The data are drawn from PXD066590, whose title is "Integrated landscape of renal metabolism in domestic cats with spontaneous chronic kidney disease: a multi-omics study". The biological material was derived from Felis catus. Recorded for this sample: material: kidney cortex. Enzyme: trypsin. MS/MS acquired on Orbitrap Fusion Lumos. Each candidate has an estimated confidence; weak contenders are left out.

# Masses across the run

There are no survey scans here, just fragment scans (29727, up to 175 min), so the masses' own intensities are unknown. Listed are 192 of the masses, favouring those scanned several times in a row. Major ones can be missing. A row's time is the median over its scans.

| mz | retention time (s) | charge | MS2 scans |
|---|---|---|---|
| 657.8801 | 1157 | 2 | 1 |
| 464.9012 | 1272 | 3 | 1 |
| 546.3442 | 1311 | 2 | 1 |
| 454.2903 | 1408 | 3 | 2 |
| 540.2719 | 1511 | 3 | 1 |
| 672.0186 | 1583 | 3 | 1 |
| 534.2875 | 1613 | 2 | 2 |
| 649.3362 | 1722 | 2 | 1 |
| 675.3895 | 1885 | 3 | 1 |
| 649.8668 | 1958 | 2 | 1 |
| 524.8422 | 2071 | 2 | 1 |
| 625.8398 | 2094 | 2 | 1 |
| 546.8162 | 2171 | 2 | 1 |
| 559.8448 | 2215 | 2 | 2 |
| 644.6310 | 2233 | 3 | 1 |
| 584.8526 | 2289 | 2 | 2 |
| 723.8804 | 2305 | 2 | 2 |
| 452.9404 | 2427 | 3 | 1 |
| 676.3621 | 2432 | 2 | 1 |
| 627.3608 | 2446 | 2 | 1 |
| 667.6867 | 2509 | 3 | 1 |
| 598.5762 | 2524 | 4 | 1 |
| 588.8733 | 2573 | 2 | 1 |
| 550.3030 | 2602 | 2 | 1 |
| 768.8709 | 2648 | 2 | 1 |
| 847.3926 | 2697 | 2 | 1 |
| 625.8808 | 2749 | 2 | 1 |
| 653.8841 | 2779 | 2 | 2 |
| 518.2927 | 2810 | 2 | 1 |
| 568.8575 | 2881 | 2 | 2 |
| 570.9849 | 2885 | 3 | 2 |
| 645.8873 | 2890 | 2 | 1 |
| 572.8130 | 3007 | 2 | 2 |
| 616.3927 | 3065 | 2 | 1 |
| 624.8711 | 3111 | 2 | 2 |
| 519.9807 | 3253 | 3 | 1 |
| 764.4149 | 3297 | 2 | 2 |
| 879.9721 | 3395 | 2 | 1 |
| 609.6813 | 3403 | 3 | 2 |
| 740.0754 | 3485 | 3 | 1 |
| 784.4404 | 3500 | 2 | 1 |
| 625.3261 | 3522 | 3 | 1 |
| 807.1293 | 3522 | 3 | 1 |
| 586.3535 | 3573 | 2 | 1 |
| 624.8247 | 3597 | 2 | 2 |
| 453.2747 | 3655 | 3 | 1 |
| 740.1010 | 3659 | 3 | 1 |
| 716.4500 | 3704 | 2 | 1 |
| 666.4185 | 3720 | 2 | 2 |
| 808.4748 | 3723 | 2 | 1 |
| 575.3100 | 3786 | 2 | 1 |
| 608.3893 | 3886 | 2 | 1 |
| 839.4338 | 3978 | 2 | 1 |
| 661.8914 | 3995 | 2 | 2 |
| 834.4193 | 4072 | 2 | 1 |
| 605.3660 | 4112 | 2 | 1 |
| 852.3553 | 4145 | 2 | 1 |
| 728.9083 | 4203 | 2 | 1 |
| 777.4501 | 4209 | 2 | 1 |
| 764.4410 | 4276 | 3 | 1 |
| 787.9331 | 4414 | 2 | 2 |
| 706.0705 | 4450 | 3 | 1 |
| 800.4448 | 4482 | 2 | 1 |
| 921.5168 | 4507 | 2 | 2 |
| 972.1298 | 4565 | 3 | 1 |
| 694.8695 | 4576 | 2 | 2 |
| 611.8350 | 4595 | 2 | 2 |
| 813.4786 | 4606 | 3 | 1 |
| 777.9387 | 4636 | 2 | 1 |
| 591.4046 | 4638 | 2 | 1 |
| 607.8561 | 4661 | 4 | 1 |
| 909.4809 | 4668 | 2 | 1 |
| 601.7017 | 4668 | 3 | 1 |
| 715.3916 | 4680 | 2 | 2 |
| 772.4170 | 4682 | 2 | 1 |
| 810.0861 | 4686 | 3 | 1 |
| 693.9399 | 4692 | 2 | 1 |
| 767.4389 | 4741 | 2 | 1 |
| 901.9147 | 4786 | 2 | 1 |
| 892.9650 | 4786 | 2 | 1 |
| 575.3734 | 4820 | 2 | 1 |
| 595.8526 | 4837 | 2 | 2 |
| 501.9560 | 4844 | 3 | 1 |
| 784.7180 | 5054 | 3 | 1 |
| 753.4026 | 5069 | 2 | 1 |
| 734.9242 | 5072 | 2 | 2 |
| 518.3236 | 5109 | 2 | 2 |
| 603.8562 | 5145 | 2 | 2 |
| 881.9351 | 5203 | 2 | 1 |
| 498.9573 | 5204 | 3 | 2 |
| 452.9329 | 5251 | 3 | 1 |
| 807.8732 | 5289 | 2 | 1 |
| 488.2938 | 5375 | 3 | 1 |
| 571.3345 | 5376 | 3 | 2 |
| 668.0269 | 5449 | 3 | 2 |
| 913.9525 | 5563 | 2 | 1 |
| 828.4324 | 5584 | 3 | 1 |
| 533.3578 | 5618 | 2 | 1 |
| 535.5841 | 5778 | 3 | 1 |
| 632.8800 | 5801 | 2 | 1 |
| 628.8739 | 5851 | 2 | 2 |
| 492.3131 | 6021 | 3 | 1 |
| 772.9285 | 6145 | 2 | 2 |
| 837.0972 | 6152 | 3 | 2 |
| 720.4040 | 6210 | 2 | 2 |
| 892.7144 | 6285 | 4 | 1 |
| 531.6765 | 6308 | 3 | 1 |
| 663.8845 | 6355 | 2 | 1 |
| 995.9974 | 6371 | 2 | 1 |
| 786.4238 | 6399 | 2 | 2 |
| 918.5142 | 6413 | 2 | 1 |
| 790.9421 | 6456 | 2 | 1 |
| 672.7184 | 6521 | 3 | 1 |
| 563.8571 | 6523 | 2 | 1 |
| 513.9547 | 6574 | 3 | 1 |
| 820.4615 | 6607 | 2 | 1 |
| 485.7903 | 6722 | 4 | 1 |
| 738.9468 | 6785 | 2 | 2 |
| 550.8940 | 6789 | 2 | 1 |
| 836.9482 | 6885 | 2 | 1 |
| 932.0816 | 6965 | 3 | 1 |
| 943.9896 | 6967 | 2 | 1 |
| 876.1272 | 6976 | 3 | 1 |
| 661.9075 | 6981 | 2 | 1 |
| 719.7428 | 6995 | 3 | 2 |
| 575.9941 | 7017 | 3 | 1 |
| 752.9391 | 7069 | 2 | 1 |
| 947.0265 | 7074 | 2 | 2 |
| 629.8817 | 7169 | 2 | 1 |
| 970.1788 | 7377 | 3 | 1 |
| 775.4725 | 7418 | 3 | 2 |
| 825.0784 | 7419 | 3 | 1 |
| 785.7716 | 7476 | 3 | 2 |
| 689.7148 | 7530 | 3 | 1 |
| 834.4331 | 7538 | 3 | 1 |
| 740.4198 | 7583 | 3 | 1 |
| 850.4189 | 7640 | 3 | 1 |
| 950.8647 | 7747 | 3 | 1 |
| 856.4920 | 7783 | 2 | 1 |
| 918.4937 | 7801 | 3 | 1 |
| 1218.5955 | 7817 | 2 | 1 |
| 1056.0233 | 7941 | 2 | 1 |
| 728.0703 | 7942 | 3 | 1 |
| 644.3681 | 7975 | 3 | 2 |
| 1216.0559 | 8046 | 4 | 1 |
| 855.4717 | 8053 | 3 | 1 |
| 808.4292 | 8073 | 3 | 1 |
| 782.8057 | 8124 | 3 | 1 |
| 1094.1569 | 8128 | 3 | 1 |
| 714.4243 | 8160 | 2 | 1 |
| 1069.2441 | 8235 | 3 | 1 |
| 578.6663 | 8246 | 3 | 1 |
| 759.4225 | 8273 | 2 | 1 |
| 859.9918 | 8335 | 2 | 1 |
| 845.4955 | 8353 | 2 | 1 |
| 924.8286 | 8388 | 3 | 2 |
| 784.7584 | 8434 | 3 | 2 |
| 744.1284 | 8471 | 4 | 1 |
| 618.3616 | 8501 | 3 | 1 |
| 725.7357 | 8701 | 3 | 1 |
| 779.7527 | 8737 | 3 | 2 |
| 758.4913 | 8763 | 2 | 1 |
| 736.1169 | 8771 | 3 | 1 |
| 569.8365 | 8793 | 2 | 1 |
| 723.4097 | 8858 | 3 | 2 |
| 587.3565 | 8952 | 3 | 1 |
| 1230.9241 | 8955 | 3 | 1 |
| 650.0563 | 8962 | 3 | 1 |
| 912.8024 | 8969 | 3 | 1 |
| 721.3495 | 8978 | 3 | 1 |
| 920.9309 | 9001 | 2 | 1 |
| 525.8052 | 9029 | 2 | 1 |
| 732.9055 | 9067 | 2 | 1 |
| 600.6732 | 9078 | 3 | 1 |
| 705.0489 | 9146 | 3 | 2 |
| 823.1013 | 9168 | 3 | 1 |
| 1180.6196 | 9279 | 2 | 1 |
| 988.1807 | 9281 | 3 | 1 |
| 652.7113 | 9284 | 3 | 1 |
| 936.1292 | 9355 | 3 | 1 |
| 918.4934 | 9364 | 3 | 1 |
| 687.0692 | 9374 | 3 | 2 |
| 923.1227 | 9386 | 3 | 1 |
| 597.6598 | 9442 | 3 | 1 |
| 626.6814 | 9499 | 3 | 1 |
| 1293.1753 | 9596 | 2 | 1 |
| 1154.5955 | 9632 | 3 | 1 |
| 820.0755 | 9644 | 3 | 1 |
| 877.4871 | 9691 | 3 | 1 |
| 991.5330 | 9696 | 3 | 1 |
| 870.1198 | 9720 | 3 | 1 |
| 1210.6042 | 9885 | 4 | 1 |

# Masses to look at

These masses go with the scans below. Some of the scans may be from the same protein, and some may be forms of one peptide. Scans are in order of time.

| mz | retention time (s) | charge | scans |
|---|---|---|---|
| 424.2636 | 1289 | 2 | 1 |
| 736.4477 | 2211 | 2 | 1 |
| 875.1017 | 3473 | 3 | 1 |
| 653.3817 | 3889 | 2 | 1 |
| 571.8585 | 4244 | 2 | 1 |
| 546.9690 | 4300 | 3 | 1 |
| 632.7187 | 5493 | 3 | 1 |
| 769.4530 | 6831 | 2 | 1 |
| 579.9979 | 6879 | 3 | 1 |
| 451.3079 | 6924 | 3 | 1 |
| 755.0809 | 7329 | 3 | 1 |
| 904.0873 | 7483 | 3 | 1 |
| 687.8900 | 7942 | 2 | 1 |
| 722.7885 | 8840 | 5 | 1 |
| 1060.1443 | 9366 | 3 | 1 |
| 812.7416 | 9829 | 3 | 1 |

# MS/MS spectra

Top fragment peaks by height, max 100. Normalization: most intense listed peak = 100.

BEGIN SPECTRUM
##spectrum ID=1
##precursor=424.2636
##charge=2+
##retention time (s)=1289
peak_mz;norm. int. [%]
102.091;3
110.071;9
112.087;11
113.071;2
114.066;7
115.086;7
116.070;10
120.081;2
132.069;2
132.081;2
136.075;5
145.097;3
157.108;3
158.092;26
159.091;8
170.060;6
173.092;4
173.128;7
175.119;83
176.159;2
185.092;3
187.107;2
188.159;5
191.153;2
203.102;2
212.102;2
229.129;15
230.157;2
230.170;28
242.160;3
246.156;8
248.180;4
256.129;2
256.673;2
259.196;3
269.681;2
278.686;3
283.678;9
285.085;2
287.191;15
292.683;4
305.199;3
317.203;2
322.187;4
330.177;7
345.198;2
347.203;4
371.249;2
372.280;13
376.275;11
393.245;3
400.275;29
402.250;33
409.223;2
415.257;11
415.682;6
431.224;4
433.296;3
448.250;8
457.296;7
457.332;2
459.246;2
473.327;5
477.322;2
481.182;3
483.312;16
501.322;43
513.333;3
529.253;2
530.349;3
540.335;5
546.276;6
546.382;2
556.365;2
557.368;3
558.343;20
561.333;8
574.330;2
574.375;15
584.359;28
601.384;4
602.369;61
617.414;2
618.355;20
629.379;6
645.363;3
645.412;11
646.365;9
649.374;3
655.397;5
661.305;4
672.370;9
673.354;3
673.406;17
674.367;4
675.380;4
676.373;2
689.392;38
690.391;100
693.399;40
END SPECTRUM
Fragment annotation: no assignments
Potential peptides: no confident match

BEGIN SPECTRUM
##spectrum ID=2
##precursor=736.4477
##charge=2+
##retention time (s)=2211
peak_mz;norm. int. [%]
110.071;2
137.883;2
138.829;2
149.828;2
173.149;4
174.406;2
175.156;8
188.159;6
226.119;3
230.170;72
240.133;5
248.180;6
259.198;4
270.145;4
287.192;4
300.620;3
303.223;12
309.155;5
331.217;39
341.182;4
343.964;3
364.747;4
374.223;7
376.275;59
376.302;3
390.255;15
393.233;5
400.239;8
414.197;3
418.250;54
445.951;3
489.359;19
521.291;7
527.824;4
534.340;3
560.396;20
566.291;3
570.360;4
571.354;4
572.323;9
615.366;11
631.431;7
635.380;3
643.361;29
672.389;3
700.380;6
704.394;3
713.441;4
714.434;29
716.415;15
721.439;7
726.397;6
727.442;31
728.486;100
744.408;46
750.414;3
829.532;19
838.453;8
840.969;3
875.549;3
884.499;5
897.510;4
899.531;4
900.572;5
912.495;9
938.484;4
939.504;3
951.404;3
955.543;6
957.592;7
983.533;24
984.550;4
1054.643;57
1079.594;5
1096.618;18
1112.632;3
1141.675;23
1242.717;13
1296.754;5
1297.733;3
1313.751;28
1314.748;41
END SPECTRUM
Fragment annotation:
mz,ion
376.275,y1 +K[TMT6plex]
489.359,y2 +I
560.396,y3 +A
631.431,y4 +A
728.486,y5 +P
364.747,y5++
829.532,y6 +T
900.572,y7 +A
957.592,y8 +G
1054.643,y9 +P
527.824,y9++
1141.675,y10 +S
331.217,b1 +[TMT6plex]-T
418.250,b2 +S
572.323,b4 +PG
643.361,b5 +A
744.408,b6 +T
912.495,b8 +PA
983.533,b9 +A
1096.618,b10 +I
400.239,b2-H2O
726.397,b6-H2O
303.223,a1
390.255,a2
615.366,a5
716.415,a6
884.499,a8
955.543,a9
727.442,p-H2O++
226.119,PGA internal
240.133,PAA internal
270.145,ATP internal
341.182,ATPA internal
230.170,cleaved tag
Potential peptides: {"[TMT6plex]-TSPGATPAAIK[TMT6plex]": 0.99}
From: Gelsolin-like domain-containing protein (CAPG, A0ABI7W0S4)

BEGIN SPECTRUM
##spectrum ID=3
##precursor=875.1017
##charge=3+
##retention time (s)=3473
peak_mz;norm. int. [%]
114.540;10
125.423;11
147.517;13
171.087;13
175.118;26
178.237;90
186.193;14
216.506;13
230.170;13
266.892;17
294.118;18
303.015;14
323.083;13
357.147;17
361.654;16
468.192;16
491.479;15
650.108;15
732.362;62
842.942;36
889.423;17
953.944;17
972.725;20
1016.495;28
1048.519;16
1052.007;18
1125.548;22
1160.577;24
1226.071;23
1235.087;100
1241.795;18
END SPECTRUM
Fragment annotation:
mz,ion
175.118,y1 +R
1048.519,y9
732.362,y12++ +QMR
889.423,y15++ +QAD
953.944,y16++ +E
1160.577,b8
1016.495,b15++
1052.007,b16++ +A
1125.548,b17++ +F
230.170,cleaved tag
Potential peptides: {"VK[TMT6plex]MEEQADQMRQQAEAFQAR": 0.90}
From: Apolipoprotein E (NOP53, A0ABI7Y5R7)

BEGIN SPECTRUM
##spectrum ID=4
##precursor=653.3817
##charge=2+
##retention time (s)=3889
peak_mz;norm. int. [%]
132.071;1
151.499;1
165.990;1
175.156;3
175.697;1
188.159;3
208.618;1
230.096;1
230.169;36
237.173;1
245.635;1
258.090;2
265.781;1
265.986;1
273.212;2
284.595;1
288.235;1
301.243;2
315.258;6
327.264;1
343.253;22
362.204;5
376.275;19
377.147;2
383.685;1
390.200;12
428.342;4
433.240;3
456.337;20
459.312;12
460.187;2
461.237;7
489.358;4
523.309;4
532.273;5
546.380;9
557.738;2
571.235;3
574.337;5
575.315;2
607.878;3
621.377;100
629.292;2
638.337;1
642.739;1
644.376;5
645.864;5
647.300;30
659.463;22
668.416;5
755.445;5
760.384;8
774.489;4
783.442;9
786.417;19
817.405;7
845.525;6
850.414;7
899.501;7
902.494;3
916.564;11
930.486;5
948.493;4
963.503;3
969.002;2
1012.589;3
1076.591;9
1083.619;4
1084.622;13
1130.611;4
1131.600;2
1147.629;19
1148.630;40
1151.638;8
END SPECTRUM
Fragment annotation:
mz,ion
376.275,y1 +K[TMT6plex]
489.358,y2 +L
546.380,y3 +G
659.463,y4 +L
774.489,y5 +D
845.525,y6 +A
916.564,y7 +A
390.200,b1 +[TMT6plex]-C[Carbamidomethyl]
461.237,b2 +A
532.273,b3 +A
647.300,b4 +D
760.384,b5 +L
817.405,b6 +G
930.486,b7 +L
629.292,b4-H2O
362.204,a1
433.240,a2
902.494,a7
644.376,p-H2O++
230.169,cleaved tag
Potential peptides: {"[TMT6plex]-C[Carbamidomethyl]AADLGLK[TMT6plex]": 0.99}
From: Histidine triad nucleotide binding protein 1 (HINT1, A0ABI7YBX7)

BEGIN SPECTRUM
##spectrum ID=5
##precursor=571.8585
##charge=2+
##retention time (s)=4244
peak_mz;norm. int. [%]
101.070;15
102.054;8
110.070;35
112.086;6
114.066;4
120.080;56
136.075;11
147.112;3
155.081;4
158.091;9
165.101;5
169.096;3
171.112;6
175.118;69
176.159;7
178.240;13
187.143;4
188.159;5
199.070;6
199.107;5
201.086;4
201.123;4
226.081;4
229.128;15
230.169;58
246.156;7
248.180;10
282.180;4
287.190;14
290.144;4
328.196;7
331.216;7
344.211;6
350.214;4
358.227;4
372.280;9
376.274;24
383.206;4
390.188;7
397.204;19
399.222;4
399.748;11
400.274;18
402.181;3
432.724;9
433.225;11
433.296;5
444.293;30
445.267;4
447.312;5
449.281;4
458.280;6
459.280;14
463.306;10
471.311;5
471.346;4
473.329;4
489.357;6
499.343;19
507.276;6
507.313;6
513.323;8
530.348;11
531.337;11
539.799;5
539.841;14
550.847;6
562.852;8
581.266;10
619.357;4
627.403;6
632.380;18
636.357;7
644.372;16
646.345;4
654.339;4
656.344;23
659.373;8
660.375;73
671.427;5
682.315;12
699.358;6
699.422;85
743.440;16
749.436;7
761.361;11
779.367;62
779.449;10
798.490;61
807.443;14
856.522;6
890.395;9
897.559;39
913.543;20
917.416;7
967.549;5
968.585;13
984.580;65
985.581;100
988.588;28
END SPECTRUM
Fragment annotation:
mz,ion
175.118,y1 +R
246.156,y2 +A
444.293,y4 +VV
644.372,y6 +AE
743.440,y7 +V
856.522,y8 +L
287.190,b1 +[TMT6plex]-G
400.274,b2 +L
499.343,b3 +V
699.422,b5 +AE
798.490,b6 +V
897.559,b7 +V
158.091,y1-NH3
229.128,y2-NH3
328.196,y3-NH3
372.280,a2
471.346,a3
671.427,a5
562.852,p-H2O++
399.222,VAEV internal
102.054,Imm-E
112.086,Imm-R-NH3
230.169,cleaved tag
Potential peptides: {"[TMT6plex]-GLVAEVVAR": 0.99}
From: Cadherin domain-containing protein (CDHR2, A0ABI7ZII5)

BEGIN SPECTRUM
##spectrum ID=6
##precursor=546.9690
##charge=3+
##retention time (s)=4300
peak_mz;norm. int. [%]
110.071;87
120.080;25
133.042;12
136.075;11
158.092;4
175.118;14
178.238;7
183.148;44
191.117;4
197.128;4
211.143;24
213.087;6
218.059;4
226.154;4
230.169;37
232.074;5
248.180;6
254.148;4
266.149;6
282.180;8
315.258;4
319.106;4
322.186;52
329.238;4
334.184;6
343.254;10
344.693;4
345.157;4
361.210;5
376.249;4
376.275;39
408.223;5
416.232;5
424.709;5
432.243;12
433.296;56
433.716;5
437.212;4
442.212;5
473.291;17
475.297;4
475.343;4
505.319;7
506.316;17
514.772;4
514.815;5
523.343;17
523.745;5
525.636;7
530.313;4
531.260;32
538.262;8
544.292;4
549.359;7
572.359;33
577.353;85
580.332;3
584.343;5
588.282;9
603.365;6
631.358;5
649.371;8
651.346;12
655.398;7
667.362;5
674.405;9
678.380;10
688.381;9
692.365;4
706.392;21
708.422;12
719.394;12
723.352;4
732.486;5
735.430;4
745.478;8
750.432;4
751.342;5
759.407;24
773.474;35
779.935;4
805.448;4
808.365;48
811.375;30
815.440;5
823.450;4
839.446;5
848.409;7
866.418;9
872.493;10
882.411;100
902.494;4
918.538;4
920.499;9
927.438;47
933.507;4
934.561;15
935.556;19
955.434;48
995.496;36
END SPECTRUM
Fragment annotation:
mz,ion
376.275,y1 +K[TMT6plex]
433.296,y2 +G
649.371,y4 +TD
706.392,y5 +G
866.418,y6 +C[Carbamidomethyl]
433.716,y6++
343.254,b1 +[TMT6plex]-I
506.316,b2 +Y
577.353,b3 +A
674.405,b4 +P
773.474,b5 +V
933.507,b6 +C[Carbamidomethyl]
530.313,y3-H2O
266.149,y3-NH3++
631.358,y4-H2O
688.381,y5-H2O
344.693,y5-H2O++
848.409,y6-H2O
424.709,y6-H2O++
315.258,a1
549.359,a3
745.478,a5
319.106,C[Carbamidomethyl]GT internal
133.042,Imm-C(cam)
136.075,Imm-Y
230.169,cleaved tag
Potential peptides: {"[TMT6plex]-IYAPVC[Carbamidomethyl]GTDGK[TMT6plex]": 0.99}
From: Serine protease inhibitor Kazal-type 1 (SPINK1, A0ABI7Z5B4)

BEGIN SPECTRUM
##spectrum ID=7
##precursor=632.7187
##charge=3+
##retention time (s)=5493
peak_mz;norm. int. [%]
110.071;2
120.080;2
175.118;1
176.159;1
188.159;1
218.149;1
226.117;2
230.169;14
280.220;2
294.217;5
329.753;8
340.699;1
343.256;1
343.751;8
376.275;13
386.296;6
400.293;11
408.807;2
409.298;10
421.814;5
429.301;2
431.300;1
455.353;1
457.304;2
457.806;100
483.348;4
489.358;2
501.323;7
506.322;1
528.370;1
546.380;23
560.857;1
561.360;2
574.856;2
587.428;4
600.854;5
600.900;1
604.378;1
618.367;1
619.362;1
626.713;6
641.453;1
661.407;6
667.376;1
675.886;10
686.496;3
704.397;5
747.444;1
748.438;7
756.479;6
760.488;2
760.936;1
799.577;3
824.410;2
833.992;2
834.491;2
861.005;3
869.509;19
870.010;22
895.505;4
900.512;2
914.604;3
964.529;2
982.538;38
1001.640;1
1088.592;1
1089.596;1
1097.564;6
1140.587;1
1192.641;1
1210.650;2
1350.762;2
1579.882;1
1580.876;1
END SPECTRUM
Fragment annotation:
mz,ion
376.275,y1 +K[TMT6plex]
489.358,y2 +L
546.380,y3 +G
661.407,y4 +D
748.438,y5 +S
895.505,y6 +F
982.538,y7 +S
1097.564,y8 +N[Deamidated]
1210.650,y9 +L
587.428,b1 +[TMT6plex]-K[TMT6plex]
294.217,b1++
686.496,b2 +V
343.751,b2++
799.577,b3 +L
400.293,b3++
914.604,b4 +N[Deamidated]
457.806,b4++
1001.640,b5 +S
501.323,b5++
574.856,b6++ +F
618.367,b7++ +S
1350.762,b8 +D
675.886,b8++
704.397,b9++ +G
760.936,b10++ +L
528.370,y3-H2O
964.529,y7-H2O
1192.641,y9-H2O
667.376,b8-NH3++
626.713,p-H2O+++
120.080,Imm-F
230.169,cleaved tag
Potential peptides: {"[TMT6plex]-K[TMT6plex]VLN[Deamidated]SFSDGLK[TMT6plex]": 0.99}
From: Hemoglobin subunit beta-A/B (HBB, P07412) (or a close relative)

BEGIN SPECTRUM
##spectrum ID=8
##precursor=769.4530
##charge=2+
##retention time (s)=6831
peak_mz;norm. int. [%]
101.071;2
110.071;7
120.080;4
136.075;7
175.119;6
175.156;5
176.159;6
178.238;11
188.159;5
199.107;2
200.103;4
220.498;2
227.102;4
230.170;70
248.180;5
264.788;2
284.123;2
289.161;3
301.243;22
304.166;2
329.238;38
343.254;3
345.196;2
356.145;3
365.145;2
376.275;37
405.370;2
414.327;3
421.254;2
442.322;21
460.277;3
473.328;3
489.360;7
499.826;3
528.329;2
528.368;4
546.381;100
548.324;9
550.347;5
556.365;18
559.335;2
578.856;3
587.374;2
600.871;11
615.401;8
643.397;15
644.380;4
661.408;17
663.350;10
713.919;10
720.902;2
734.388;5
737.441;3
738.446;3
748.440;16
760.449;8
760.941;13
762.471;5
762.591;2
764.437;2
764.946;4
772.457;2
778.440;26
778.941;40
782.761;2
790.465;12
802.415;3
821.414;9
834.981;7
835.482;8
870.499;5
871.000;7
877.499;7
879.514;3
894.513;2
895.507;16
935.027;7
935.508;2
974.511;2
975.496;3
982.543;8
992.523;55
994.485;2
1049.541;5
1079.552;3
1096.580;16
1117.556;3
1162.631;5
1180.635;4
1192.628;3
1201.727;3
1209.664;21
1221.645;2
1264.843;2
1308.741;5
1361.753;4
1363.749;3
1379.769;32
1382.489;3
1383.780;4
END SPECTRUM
Against scan 7, this peptide measures about 358.24 Da lighter. The peaks in common include scan 7's y1, y2, y3, y4, y5, y6 and y7. Shifted by that mass: that scan's b4 to 556.365 (b3 here), b5 to 643.397 (b4 here), b8 to 992.523 (b7 here).
Fragment annotation:
mz,ion
376.275,y1 +K[TMT6plex]
489.360,y2 +L
546.381,y3 +G
661.408,y4 +D
748.440,y5 +S
895.507,y6 +F
982.543,y7 +S
1096.580,y8 +N
1209.664,y9 +L
329.238,b1 +[TMT6plex]-V
442.322,b2 +L
556.365,b3 +N
643.397,b4 +S
790.465,b5 +F
877.499,b6 +S
992.523,b7 +D
1049.541,b8 +G
1162.631,b9 +L
644.380,y4-NH3
1079.552,y8-NH3
772.457,b5-H2O
974.511,b7-H2O
975.496,b7-NH3
301.243,a1
414.327,a2
528.368,a3
615.401,a4
762.471,a5
760.449,p-H2O++
760.941,p-NH3++
120.080,Imm-F
230.170,cleaved tag
Potential peptides: {"[TMT6plex]-VLNSFSDGLK[TMT6plex]": 0.99}
From: Hemoglobin subunit beta-A/B (HBB, P07412) (or a close relative)

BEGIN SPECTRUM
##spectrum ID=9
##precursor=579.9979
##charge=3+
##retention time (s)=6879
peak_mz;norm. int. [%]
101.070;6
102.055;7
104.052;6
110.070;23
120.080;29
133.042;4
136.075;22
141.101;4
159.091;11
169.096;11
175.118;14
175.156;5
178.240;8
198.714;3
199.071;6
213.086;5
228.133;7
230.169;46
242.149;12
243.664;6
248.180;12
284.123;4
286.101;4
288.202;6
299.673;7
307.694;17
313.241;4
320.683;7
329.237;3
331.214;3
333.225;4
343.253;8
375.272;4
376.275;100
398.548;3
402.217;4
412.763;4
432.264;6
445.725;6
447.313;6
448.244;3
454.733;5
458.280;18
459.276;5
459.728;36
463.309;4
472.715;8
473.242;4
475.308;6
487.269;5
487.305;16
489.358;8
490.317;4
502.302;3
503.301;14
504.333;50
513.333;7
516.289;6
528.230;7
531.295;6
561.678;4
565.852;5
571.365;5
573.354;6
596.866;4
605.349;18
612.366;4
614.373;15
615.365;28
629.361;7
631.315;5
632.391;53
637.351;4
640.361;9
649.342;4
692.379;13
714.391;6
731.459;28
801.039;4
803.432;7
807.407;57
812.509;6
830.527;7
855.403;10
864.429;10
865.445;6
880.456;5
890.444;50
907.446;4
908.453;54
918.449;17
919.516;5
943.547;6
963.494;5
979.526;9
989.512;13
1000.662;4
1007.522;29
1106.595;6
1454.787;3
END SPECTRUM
Fragment annotation:
mz,ion
376.275,y1 +K[TMT6plex]
504.333,y2 +Q
632.391,y3 +Q
731.459,y4 +V
830.527,y5 +V
343.253,b1 +[TMT6plex]-L
458.280,b2 +D
605.349,b3 +F
692.379,b4 +S
807.407,b5 +D
908.453,b6 +T
1007.522,b7 +V
1106.595,b8 +V
487.305,y2-NH3
615.365,y3-NH3
890.444,b6-H2O
989.512,b7-H2O
880.456,a6
979.526,a7
228.133,VQ internal
101.070,Imm-Q
120.080,Imm-F
230.169,cleaved tag
Potential peptides: {"[TMT6plex]-LDFSDTVVQQK[TMT6plex]": 0.99}
From: protein kinase C (PKN2, A0ABI7YXM7)

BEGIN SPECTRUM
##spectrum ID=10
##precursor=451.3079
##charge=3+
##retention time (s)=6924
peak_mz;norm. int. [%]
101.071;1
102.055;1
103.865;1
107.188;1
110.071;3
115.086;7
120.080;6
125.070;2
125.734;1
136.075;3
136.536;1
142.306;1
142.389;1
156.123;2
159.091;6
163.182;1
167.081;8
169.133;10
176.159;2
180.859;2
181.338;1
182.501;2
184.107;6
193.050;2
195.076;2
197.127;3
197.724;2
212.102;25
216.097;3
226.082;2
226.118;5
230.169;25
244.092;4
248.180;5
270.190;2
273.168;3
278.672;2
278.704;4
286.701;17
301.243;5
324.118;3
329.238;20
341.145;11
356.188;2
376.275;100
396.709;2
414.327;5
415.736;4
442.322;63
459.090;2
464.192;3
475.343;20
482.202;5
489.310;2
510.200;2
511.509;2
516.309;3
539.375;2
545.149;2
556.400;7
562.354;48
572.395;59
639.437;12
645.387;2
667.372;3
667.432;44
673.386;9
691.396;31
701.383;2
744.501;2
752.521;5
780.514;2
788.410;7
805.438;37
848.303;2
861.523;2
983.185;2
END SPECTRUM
Fragment annotation:
mz,ion
376.275,y1 +K[TMT6plex]
475.343,y2 +V
572.395,y3 +P
286.701,y3++
329.238,b1 +[TMT6plex]-V
442.322,b2 +L
539.375,b3 +P
667.432,b4 +Q
780.514,b5 +I
301.243,a1
414.327,a2
639.437,a4
752.521,a5
169.133,PV-CO internal
197.127,PV internal
226.118,PQ internal
101.071,Imm-Q
230.169,cleaved tag
Potential peptides: {"[TMT6plex]-VLPQIPVK[TMT6plex]": 0.99}
From: N-acetylglucosamine-6-phosphate deacetylase (GTPBP3, A0ABI7WKQ7)

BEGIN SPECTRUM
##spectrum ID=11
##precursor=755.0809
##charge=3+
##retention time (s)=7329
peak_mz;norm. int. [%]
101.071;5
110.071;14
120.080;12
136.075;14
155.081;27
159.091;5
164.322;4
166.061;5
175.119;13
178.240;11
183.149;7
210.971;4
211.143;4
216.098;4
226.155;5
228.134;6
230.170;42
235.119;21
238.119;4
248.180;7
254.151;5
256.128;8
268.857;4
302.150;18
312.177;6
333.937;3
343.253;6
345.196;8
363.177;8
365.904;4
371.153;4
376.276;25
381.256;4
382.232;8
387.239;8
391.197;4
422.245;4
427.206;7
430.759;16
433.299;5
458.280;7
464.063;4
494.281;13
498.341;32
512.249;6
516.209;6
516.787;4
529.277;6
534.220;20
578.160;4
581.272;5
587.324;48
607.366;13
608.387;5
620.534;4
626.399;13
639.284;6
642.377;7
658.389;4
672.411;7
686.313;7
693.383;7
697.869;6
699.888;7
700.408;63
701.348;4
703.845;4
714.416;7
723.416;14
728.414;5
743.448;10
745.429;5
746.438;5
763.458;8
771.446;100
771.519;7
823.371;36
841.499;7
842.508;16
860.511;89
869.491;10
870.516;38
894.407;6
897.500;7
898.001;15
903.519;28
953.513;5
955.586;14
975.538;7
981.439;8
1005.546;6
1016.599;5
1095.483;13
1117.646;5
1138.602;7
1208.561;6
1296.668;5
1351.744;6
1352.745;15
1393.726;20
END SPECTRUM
Fragment annotation:
mz,ion
175.119,y1 +R
498.341,y4 +PII
626.399,y5 +Q
763.458,y6 +H
382.232,y6++
860.511,y7 +P
430.759,y7++
975.538,y8 +D
1138.602,y9 +Y
1296.668,y11 +GT
1393.726,y12 +P
345.196,b1 +[TMT6plex]-D
458.280,b2 +L
587.324,b3 +E
700.408,b4 +L
771.446,b5 +A
870.516,b6 +V
746.438,y6-NH3
422.245,y7-NH3++
672.411,a4
743.448,a5
155.081,PG internal
183.149,PI-CO internal
211.143,PI internal
235.119,PH internal
238.119,PGT-H2O internal
254.151,VPG internal
256.128,PGT internal
363.177,PHQ internal
534.220,PGTYD internal
101.071,Imm-Q
110.071,Imm-H
136.075,Imm-Y
230.170,cleaved tag
Potential peptides: {"[TMT6plex]-DLELAVPGTYDPHQPIIR": 0.99}
From: Serine/threonine-protein kinase mTOR (MTOR, A0ABI8AKT5)

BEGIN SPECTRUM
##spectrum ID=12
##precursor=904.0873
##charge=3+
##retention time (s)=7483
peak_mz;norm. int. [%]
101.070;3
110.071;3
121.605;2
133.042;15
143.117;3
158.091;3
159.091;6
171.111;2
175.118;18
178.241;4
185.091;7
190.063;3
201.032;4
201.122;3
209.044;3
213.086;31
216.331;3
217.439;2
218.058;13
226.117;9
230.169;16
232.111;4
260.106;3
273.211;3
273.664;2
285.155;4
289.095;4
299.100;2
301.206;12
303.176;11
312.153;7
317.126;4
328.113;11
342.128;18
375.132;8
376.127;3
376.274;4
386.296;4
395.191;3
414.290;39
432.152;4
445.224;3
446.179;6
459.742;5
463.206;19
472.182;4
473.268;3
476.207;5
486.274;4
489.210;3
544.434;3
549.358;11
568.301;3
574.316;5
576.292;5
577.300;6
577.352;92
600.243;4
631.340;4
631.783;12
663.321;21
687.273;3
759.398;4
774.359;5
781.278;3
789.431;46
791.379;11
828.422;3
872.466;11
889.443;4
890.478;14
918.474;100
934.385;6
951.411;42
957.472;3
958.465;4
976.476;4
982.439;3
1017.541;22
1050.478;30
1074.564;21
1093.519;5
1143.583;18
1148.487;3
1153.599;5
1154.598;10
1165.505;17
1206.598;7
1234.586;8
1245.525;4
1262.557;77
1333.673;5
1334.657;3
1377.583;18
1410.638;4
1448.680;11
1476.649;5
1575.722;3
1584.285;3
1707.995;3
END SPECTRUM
Fragment annotation:
mz,ion
175.118,y1 +R
303.176,y3 +GA
463.206,y4 +C[Carbamidomethyl]
576.292,y5 +I
663.321,y6 +S
791.379,y7 +Q
951.411,y8 +C[Carbamidomethyl]
476.207,y8++
1050.478,y9 +V
1165.505,y10 +D
1262.557,y11 +P
631.783,y11++
1377.583,y12 +D
1476.649,y13 +V
301.206,b1 +[TMT6plex]-A
414.290,b2 +L
577.352,b3 +Y
789.431,b5 +PD
918.474,b6 +E
1017.541,b7 +V
1074.564,b8 +G
1234.586,b9 +C[Carbamidomethyl]
1448.680,b11 +VD
158.091,y1-NH3
446.179,y4-NH3
774.359,y7-NH3
934.385,y8-NH3
1148.487,y10-NH3
1245.525,y11-NH3
273.211,a1
386.296,a2
549.358,a3
890.478,a6
1206.598,a9
185.091,PD-CO internal
190.063,GC[Carbamidomethyl]-CO internal
201.122,SI internal
213.086,PD internal
218.058,GC[Carbamidomethyl] internal
232.111,C[Carbamidomethyl]V-CO internal
260.106,C[Carbamidomethyl]V internal
289.095,C[Carbamidomethyl]Q internal
312.153,VDP internal
317.126,VGC[Carbamidomethyl] internal
328.113,DPD internal
342.128,PDE internal
375.132,C[Carbamidomethyl]VD internal
376.127,C[Carbamidomethyl]QS internal
432.152,GC[Carbamidomethyl]VD internal
472.182,C[Carbamidomethyl]VDP internal
489.210,C[Carbamidomethyl]QSI internal
600.243,PDVC[Carbamidomethyl]Q internal
687.273,PDVC[Carbamidomethyl]QS internal
101.070,Imm-Q
133.042,Imm-C(cam)
230.169,cleaved tag
Potential peptides: {"[TMT6plex]-ALYPDEVGC[Carbamidomethyl]VDPDVC[Carbamidomethyl]QSIC[Carbamidomethyl]GAR": 0.99}
From: Solute carrier family 5 member 9 (SLC5A9, A0ABI7YG00)

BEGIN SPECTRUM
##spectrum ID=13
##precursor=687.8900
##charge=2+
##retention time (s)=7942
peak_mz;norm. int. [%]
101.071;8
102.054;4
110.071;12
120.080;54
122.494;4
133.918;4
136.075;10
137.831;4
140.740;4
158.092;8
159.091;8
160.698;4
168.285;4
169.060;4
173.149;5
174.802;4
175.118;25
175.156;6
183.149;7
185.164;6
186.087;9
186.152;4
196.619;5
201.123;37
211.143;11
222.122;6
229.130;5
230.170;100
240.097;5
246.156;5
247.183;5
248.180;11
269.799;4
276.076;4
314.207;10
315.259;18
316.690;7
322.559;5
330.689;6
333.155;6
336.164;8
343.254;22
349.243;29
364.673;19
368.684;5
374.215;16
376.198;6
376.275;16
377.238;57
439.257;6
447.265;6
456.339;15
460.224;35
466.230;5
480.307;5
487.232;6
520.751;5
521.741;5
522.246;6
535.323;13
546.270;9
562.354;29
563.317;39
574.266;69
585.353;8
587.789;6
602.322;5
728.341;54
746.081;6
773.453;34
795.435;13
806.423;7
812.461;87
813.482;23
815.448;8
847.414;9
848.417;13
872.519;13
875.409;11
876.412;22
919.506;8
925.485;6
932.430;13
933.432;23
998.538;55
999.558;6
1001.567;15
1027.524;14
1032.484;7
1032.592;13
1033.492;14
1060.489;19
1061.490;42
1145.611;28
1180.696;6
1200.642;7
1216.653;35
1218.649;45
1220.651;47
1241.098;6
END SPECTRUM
Fragment annotation:
mz,ion
175.118,y1 +R
246.156,y2 +A
374.215,y3 +Q
602.322,y5 +VE
812.461,y7 +PL
998.538,y8 +W
377.238,b1 +[TMT6plex]-F
563.317,b2 +W
773.453,b4 +PL
872.519,b5 +V
1001.567,b6 +E
158.092,y1-NH3
229.130,y2-NH3
795.435,y7-NH3
349.243,a1
535.323,a2
439.257,PLVE internal
101.071,Imm-Q
102.054,Imm-E
120.080,Imm-F
159.091,Imm-W
230.170,cleaved tag
Potential peptides: {"[TMT6plex]-FWPLVEQAR": 0.99}
From: Apolipoprotein E (NOP53, A0ABI7Y5R7)

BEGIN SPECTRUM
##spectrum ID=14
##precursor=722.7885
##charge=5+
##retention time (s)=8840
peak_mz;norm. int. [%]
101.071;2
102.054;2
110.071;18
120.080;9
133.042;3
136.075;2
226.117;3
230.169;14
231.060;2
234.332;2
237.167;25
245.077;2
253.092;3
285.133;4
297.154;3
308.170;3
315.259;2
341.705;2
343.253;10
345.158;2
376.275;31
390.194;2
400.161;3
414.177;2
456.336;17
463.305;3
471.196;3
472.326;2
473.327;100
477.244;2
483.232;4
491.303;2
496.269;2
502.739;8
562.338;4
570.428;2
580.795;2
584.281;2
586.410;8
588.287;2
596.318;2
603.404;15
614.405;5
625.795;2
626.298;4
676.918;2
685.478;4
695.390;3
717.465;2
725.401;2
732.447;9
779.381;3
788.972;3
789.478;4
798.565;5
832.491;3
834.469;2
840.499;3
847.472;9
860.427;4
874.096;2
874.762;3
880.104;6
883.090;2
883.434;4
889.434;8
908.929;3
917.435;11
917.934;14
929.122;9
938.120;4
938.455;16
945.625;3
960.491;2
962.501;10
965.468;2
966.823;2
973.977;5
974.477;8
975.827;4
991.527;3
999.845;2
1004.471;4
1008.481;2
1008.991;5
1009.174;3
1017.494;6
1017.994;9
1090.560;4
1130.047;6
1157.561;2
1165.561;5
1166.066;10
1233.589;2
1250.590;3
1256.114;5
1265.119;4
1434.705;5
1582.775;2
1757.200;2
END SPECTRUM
Fragment annotation:
mz,ion
376.275,y1 +K[TMT6plex]
473.327,y2 +P
237.167,y2++
586.410,y3 +I
685.478,y4 +V
798.565,y5 +L
945.625,y6 +F
788.972,y12++
832.491,y13++ +S
343.253,b1 +[TMT6plex]-I
456.336,b2 +I
603.404,b3 +F
732.447,b4 +E
847.472,b5 +D
962.501,b6 +D
1090.560,b7 +Q
1250.590,b8 +C[Carbamidomethyl]
1434.705,b10 +LA
917.435,b13++ +FHD
973.977,b14++ +I
1017.494,b15++ +S
1130.047,b17++ +PQ
1165.561,b18++ +A
938.120,b22+++
908.929,b13-NH3++
965.468,b14-NH3++
1008.481,b15-H2O++
1256.114,b20-NH3++
315.259,a1
226.117,PQ internal
231.060,DD internal
245.077,ED internal
253.092,HD internal
285.133,FH internal
297.154,PQA internal
345.158,C[Carbamidomethyl]LA internal
400.161,FHD internal
471.196,AFHD internal
483.232,PTHF internal
596.318,PTHFL internal
695.390,PTHFLV internal
101.071,Imm-Q
102.054,Imm-E
110.071,Imm-H
120.080,Imm-F
133.042,Imm-C(cam)
230.169,cleaved tag
789.478,y12++ isotope
917.934,b13++ isotope
974.477,b14++ isotope
1008.991,b15-H2O++ isotope
1017.994,b15++ isotope
1166.066,b18++ isotope
Potential peptides: {"[TMT6plex]-IIFEDDQC[Carbamidomethyl]LAFHDISPQAPTHFLVIPK[TMT6plex]": 0.99}
From: Histidine triad nucleotide binding protein 1 (HINT1, A0ABI7YBX7)

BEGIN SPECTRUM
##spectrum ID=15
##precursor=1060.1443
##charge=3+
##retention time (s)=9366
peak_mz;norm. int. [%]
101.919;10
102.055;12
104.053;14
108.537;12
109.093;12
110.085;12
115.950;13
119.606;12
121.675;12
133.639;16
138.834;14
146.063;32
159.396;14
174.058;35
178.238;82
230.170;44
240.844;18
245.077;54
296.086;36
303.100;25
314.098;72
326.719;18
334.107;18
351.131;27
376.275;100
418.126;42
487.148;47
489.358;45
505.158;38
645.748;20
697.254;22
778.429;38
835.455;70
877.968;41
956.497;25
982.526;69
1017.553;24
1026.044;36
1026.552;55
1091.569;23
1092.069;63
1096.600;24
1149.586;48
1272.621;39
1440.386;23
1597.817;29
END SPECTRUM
Fragment annotation:
mz,ion
376.275,y1 +K[TMT6plex]
489.358,y2 +L
778.429,y4 +C[Carbamidomethyl]E
835.455,y5 +G
982.526,y6 +F
1597.817,y11
1026.044,y15++
1091.569,y16++ +M
174.058,b1 +[Acetyl]-M
303.100,b2 +E
418.126,b3 +D
505.158,b4 +S
487.148,b4-H2O
146.063,a1
245.077,ED internal
334.107,DSM internal
102.055,Imm-E
104.053,Imm-M
230.170,cleaved tag
1026.552,y15++ isotope
Potential peptides: {"[Acetyl]-MEDSMDMDMSPLRPQNYLFGC[Carbamidomethyl]ELK[TMT6plex]": 0.99}
From: Nucleophosmin (NPM1, A0ABI7YEU4)

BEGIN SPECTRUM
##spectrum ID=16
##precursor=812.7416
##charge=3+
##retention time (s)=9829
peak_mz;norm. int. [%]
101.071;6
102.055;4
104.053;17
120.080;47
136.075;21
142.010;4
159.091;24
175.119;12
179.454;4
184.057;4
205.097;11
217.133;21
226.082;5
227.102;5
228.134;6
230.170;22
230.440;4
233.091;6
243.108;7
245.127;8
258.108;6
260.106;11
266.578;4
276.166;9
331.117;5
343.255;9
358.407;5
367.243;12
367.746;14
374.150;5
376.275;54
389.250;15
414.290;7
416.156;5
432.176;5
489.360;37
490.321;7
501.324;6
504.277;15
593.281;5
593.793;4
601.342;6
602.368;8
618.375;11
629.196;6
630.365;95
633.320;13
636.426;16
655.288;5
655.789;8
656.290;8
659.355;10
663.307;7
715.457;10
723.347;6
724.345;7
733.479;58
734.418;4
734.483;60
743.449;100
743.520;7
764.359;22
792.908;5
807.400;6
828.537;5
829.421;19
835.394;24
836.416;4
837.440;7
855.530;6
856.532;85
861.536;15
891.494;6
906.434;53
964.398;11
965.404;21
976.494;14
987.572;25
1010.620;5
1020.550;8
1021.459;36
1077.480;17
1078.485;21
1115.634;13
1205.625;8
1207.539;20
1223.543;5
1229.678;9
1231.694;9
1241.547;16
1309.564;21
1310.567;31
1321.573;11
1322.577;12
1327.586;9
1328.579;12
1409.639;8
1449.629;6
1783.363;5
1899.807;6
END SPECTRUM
Fragment annotation:
mz,ion
175.119,y1 +R
276.166,y2 +T
389.250,y3 +L
504.277,y4 +D
633.320,y5 +E
764.359,y6 +M
835.394,y7 +A
906.434,y8 +A
1021.459,y9 +D
1207.539,y10 +W
1321.573,y11 +N
1449.629,y12 +Q
343.255,b1 +[TMT6plex]-L
414.290,b2 +A
501.324,b3 +S
630.365,b4 +E
743.449,b5 +I
856.532,b6 +L
987.572,b7 +M
1115.634,b8 +Q
1229.678,b9 +N
602.368,a4
715.457,a5
828.537,a6
243.108,QN internal
258.108,DAA internal
260.106,MQ internal
374.150,MQN internal
416.156,NWD internal
101.071,Imm-Q
102.055,Imm-E
104.053,Imm-M
159.091,Imm-W
230.170,cleaved tag
1322.577,y11 isotope
Potential peptides: {"[TMT6plex]-LASEILMQNWDAAMEDLTR": 0.99}
From: Eukaryotic translation initiation factor 3 subunit E (EIF3E, A0ABI7WE45)

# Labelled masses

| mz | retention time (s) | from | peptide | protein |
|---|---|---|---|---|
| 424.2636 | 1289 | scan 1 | unknown | - |
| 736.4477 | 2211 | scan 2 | [TMT6plex]-TSPGATPAAIK[TMT6plex] | CAPG |
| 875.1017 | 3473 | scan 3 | VK[TMT6plex]MEEQADQMRQQAEAFQAR | NOP53 |
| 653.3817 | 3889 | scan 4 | [TMT6plex]-C[Carbamidomethyl]AADLGLK[TMT6plex] | HINT1 |
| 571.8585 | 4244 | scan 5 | [TMT6plex]-GLVAEVVAR | CDHR2 |
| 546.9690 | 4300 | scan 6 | [TMT6plex]-IYAPVC[Carbamidomethyl]GTDGK[TMT6plex] | SPINK1 |
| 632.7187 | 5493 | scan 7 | [TMT6plex]-K[TMT6plex]VLN[Deamidated]SFSDGLK[TMT6plex] | HBB (or a close relative) |
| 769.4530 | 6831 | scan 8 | [TMT6plex]-VLNSFSDGLK[TMT6plex] | HBB (or a close relative) |
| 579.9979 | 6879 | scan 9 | [TMT6plex]-LDFSDTVVQQK[TMT6plex] | PKN2 |
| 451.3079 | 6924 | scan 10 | [TMT6plex]-VLPQIPVK[TMT6plex] | GTPBP3 |
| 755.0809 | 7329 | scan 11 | [TMT6plex]-DLELAVPGTYDPHQPIIR | MTOR |
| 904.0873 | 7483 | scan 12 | [TMT6plex]-ALYPDEVGC[Carbamidomethyl]VDPDVC[Carbamidomethyl]QSIC[Carbamidomethyl]GAR | SLC5A9 |
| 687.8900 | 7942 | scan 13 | [TMT6plex]-FWPLVEQAR | NOP53 |
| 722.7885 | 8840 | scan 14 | [TMT6plex]-IIFEDDQC[Carbamidomethyl]LAFHDISPQAPTHFLVIPK[TMT6plex] | HINT1 |
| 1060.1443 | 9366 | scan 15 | [Acetyl]-MEDSMDMDMSPLRPQNYLFGC[Carbamidomethyl]ELK[TMT6plex] | NPM1 |
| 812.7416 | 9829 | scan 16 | [TMT6plex]-LASEILMQNWDAAMEDLTR | EIF3E |

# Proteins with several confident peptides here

- Scans 3 and 13: 2 peptides of Apolipoprotein E (NOP53, A0ABI7Y5R7). These scans cover residues 412-420 and 461-480 of its 519 residues.
- Scans 4 and 14: 2 peptides of Histidine triad nucleotide binding protein 1 (HINT1, A0ABI7YBX7). These scans cover residues 31-57 and 84-91 of its 126 residues.
- Scans 7 and 8: 2 peptides of Hemoglobin subunit beta-A/B (HBB, P07412). These scans cover residues 66-76 of its 146 residues.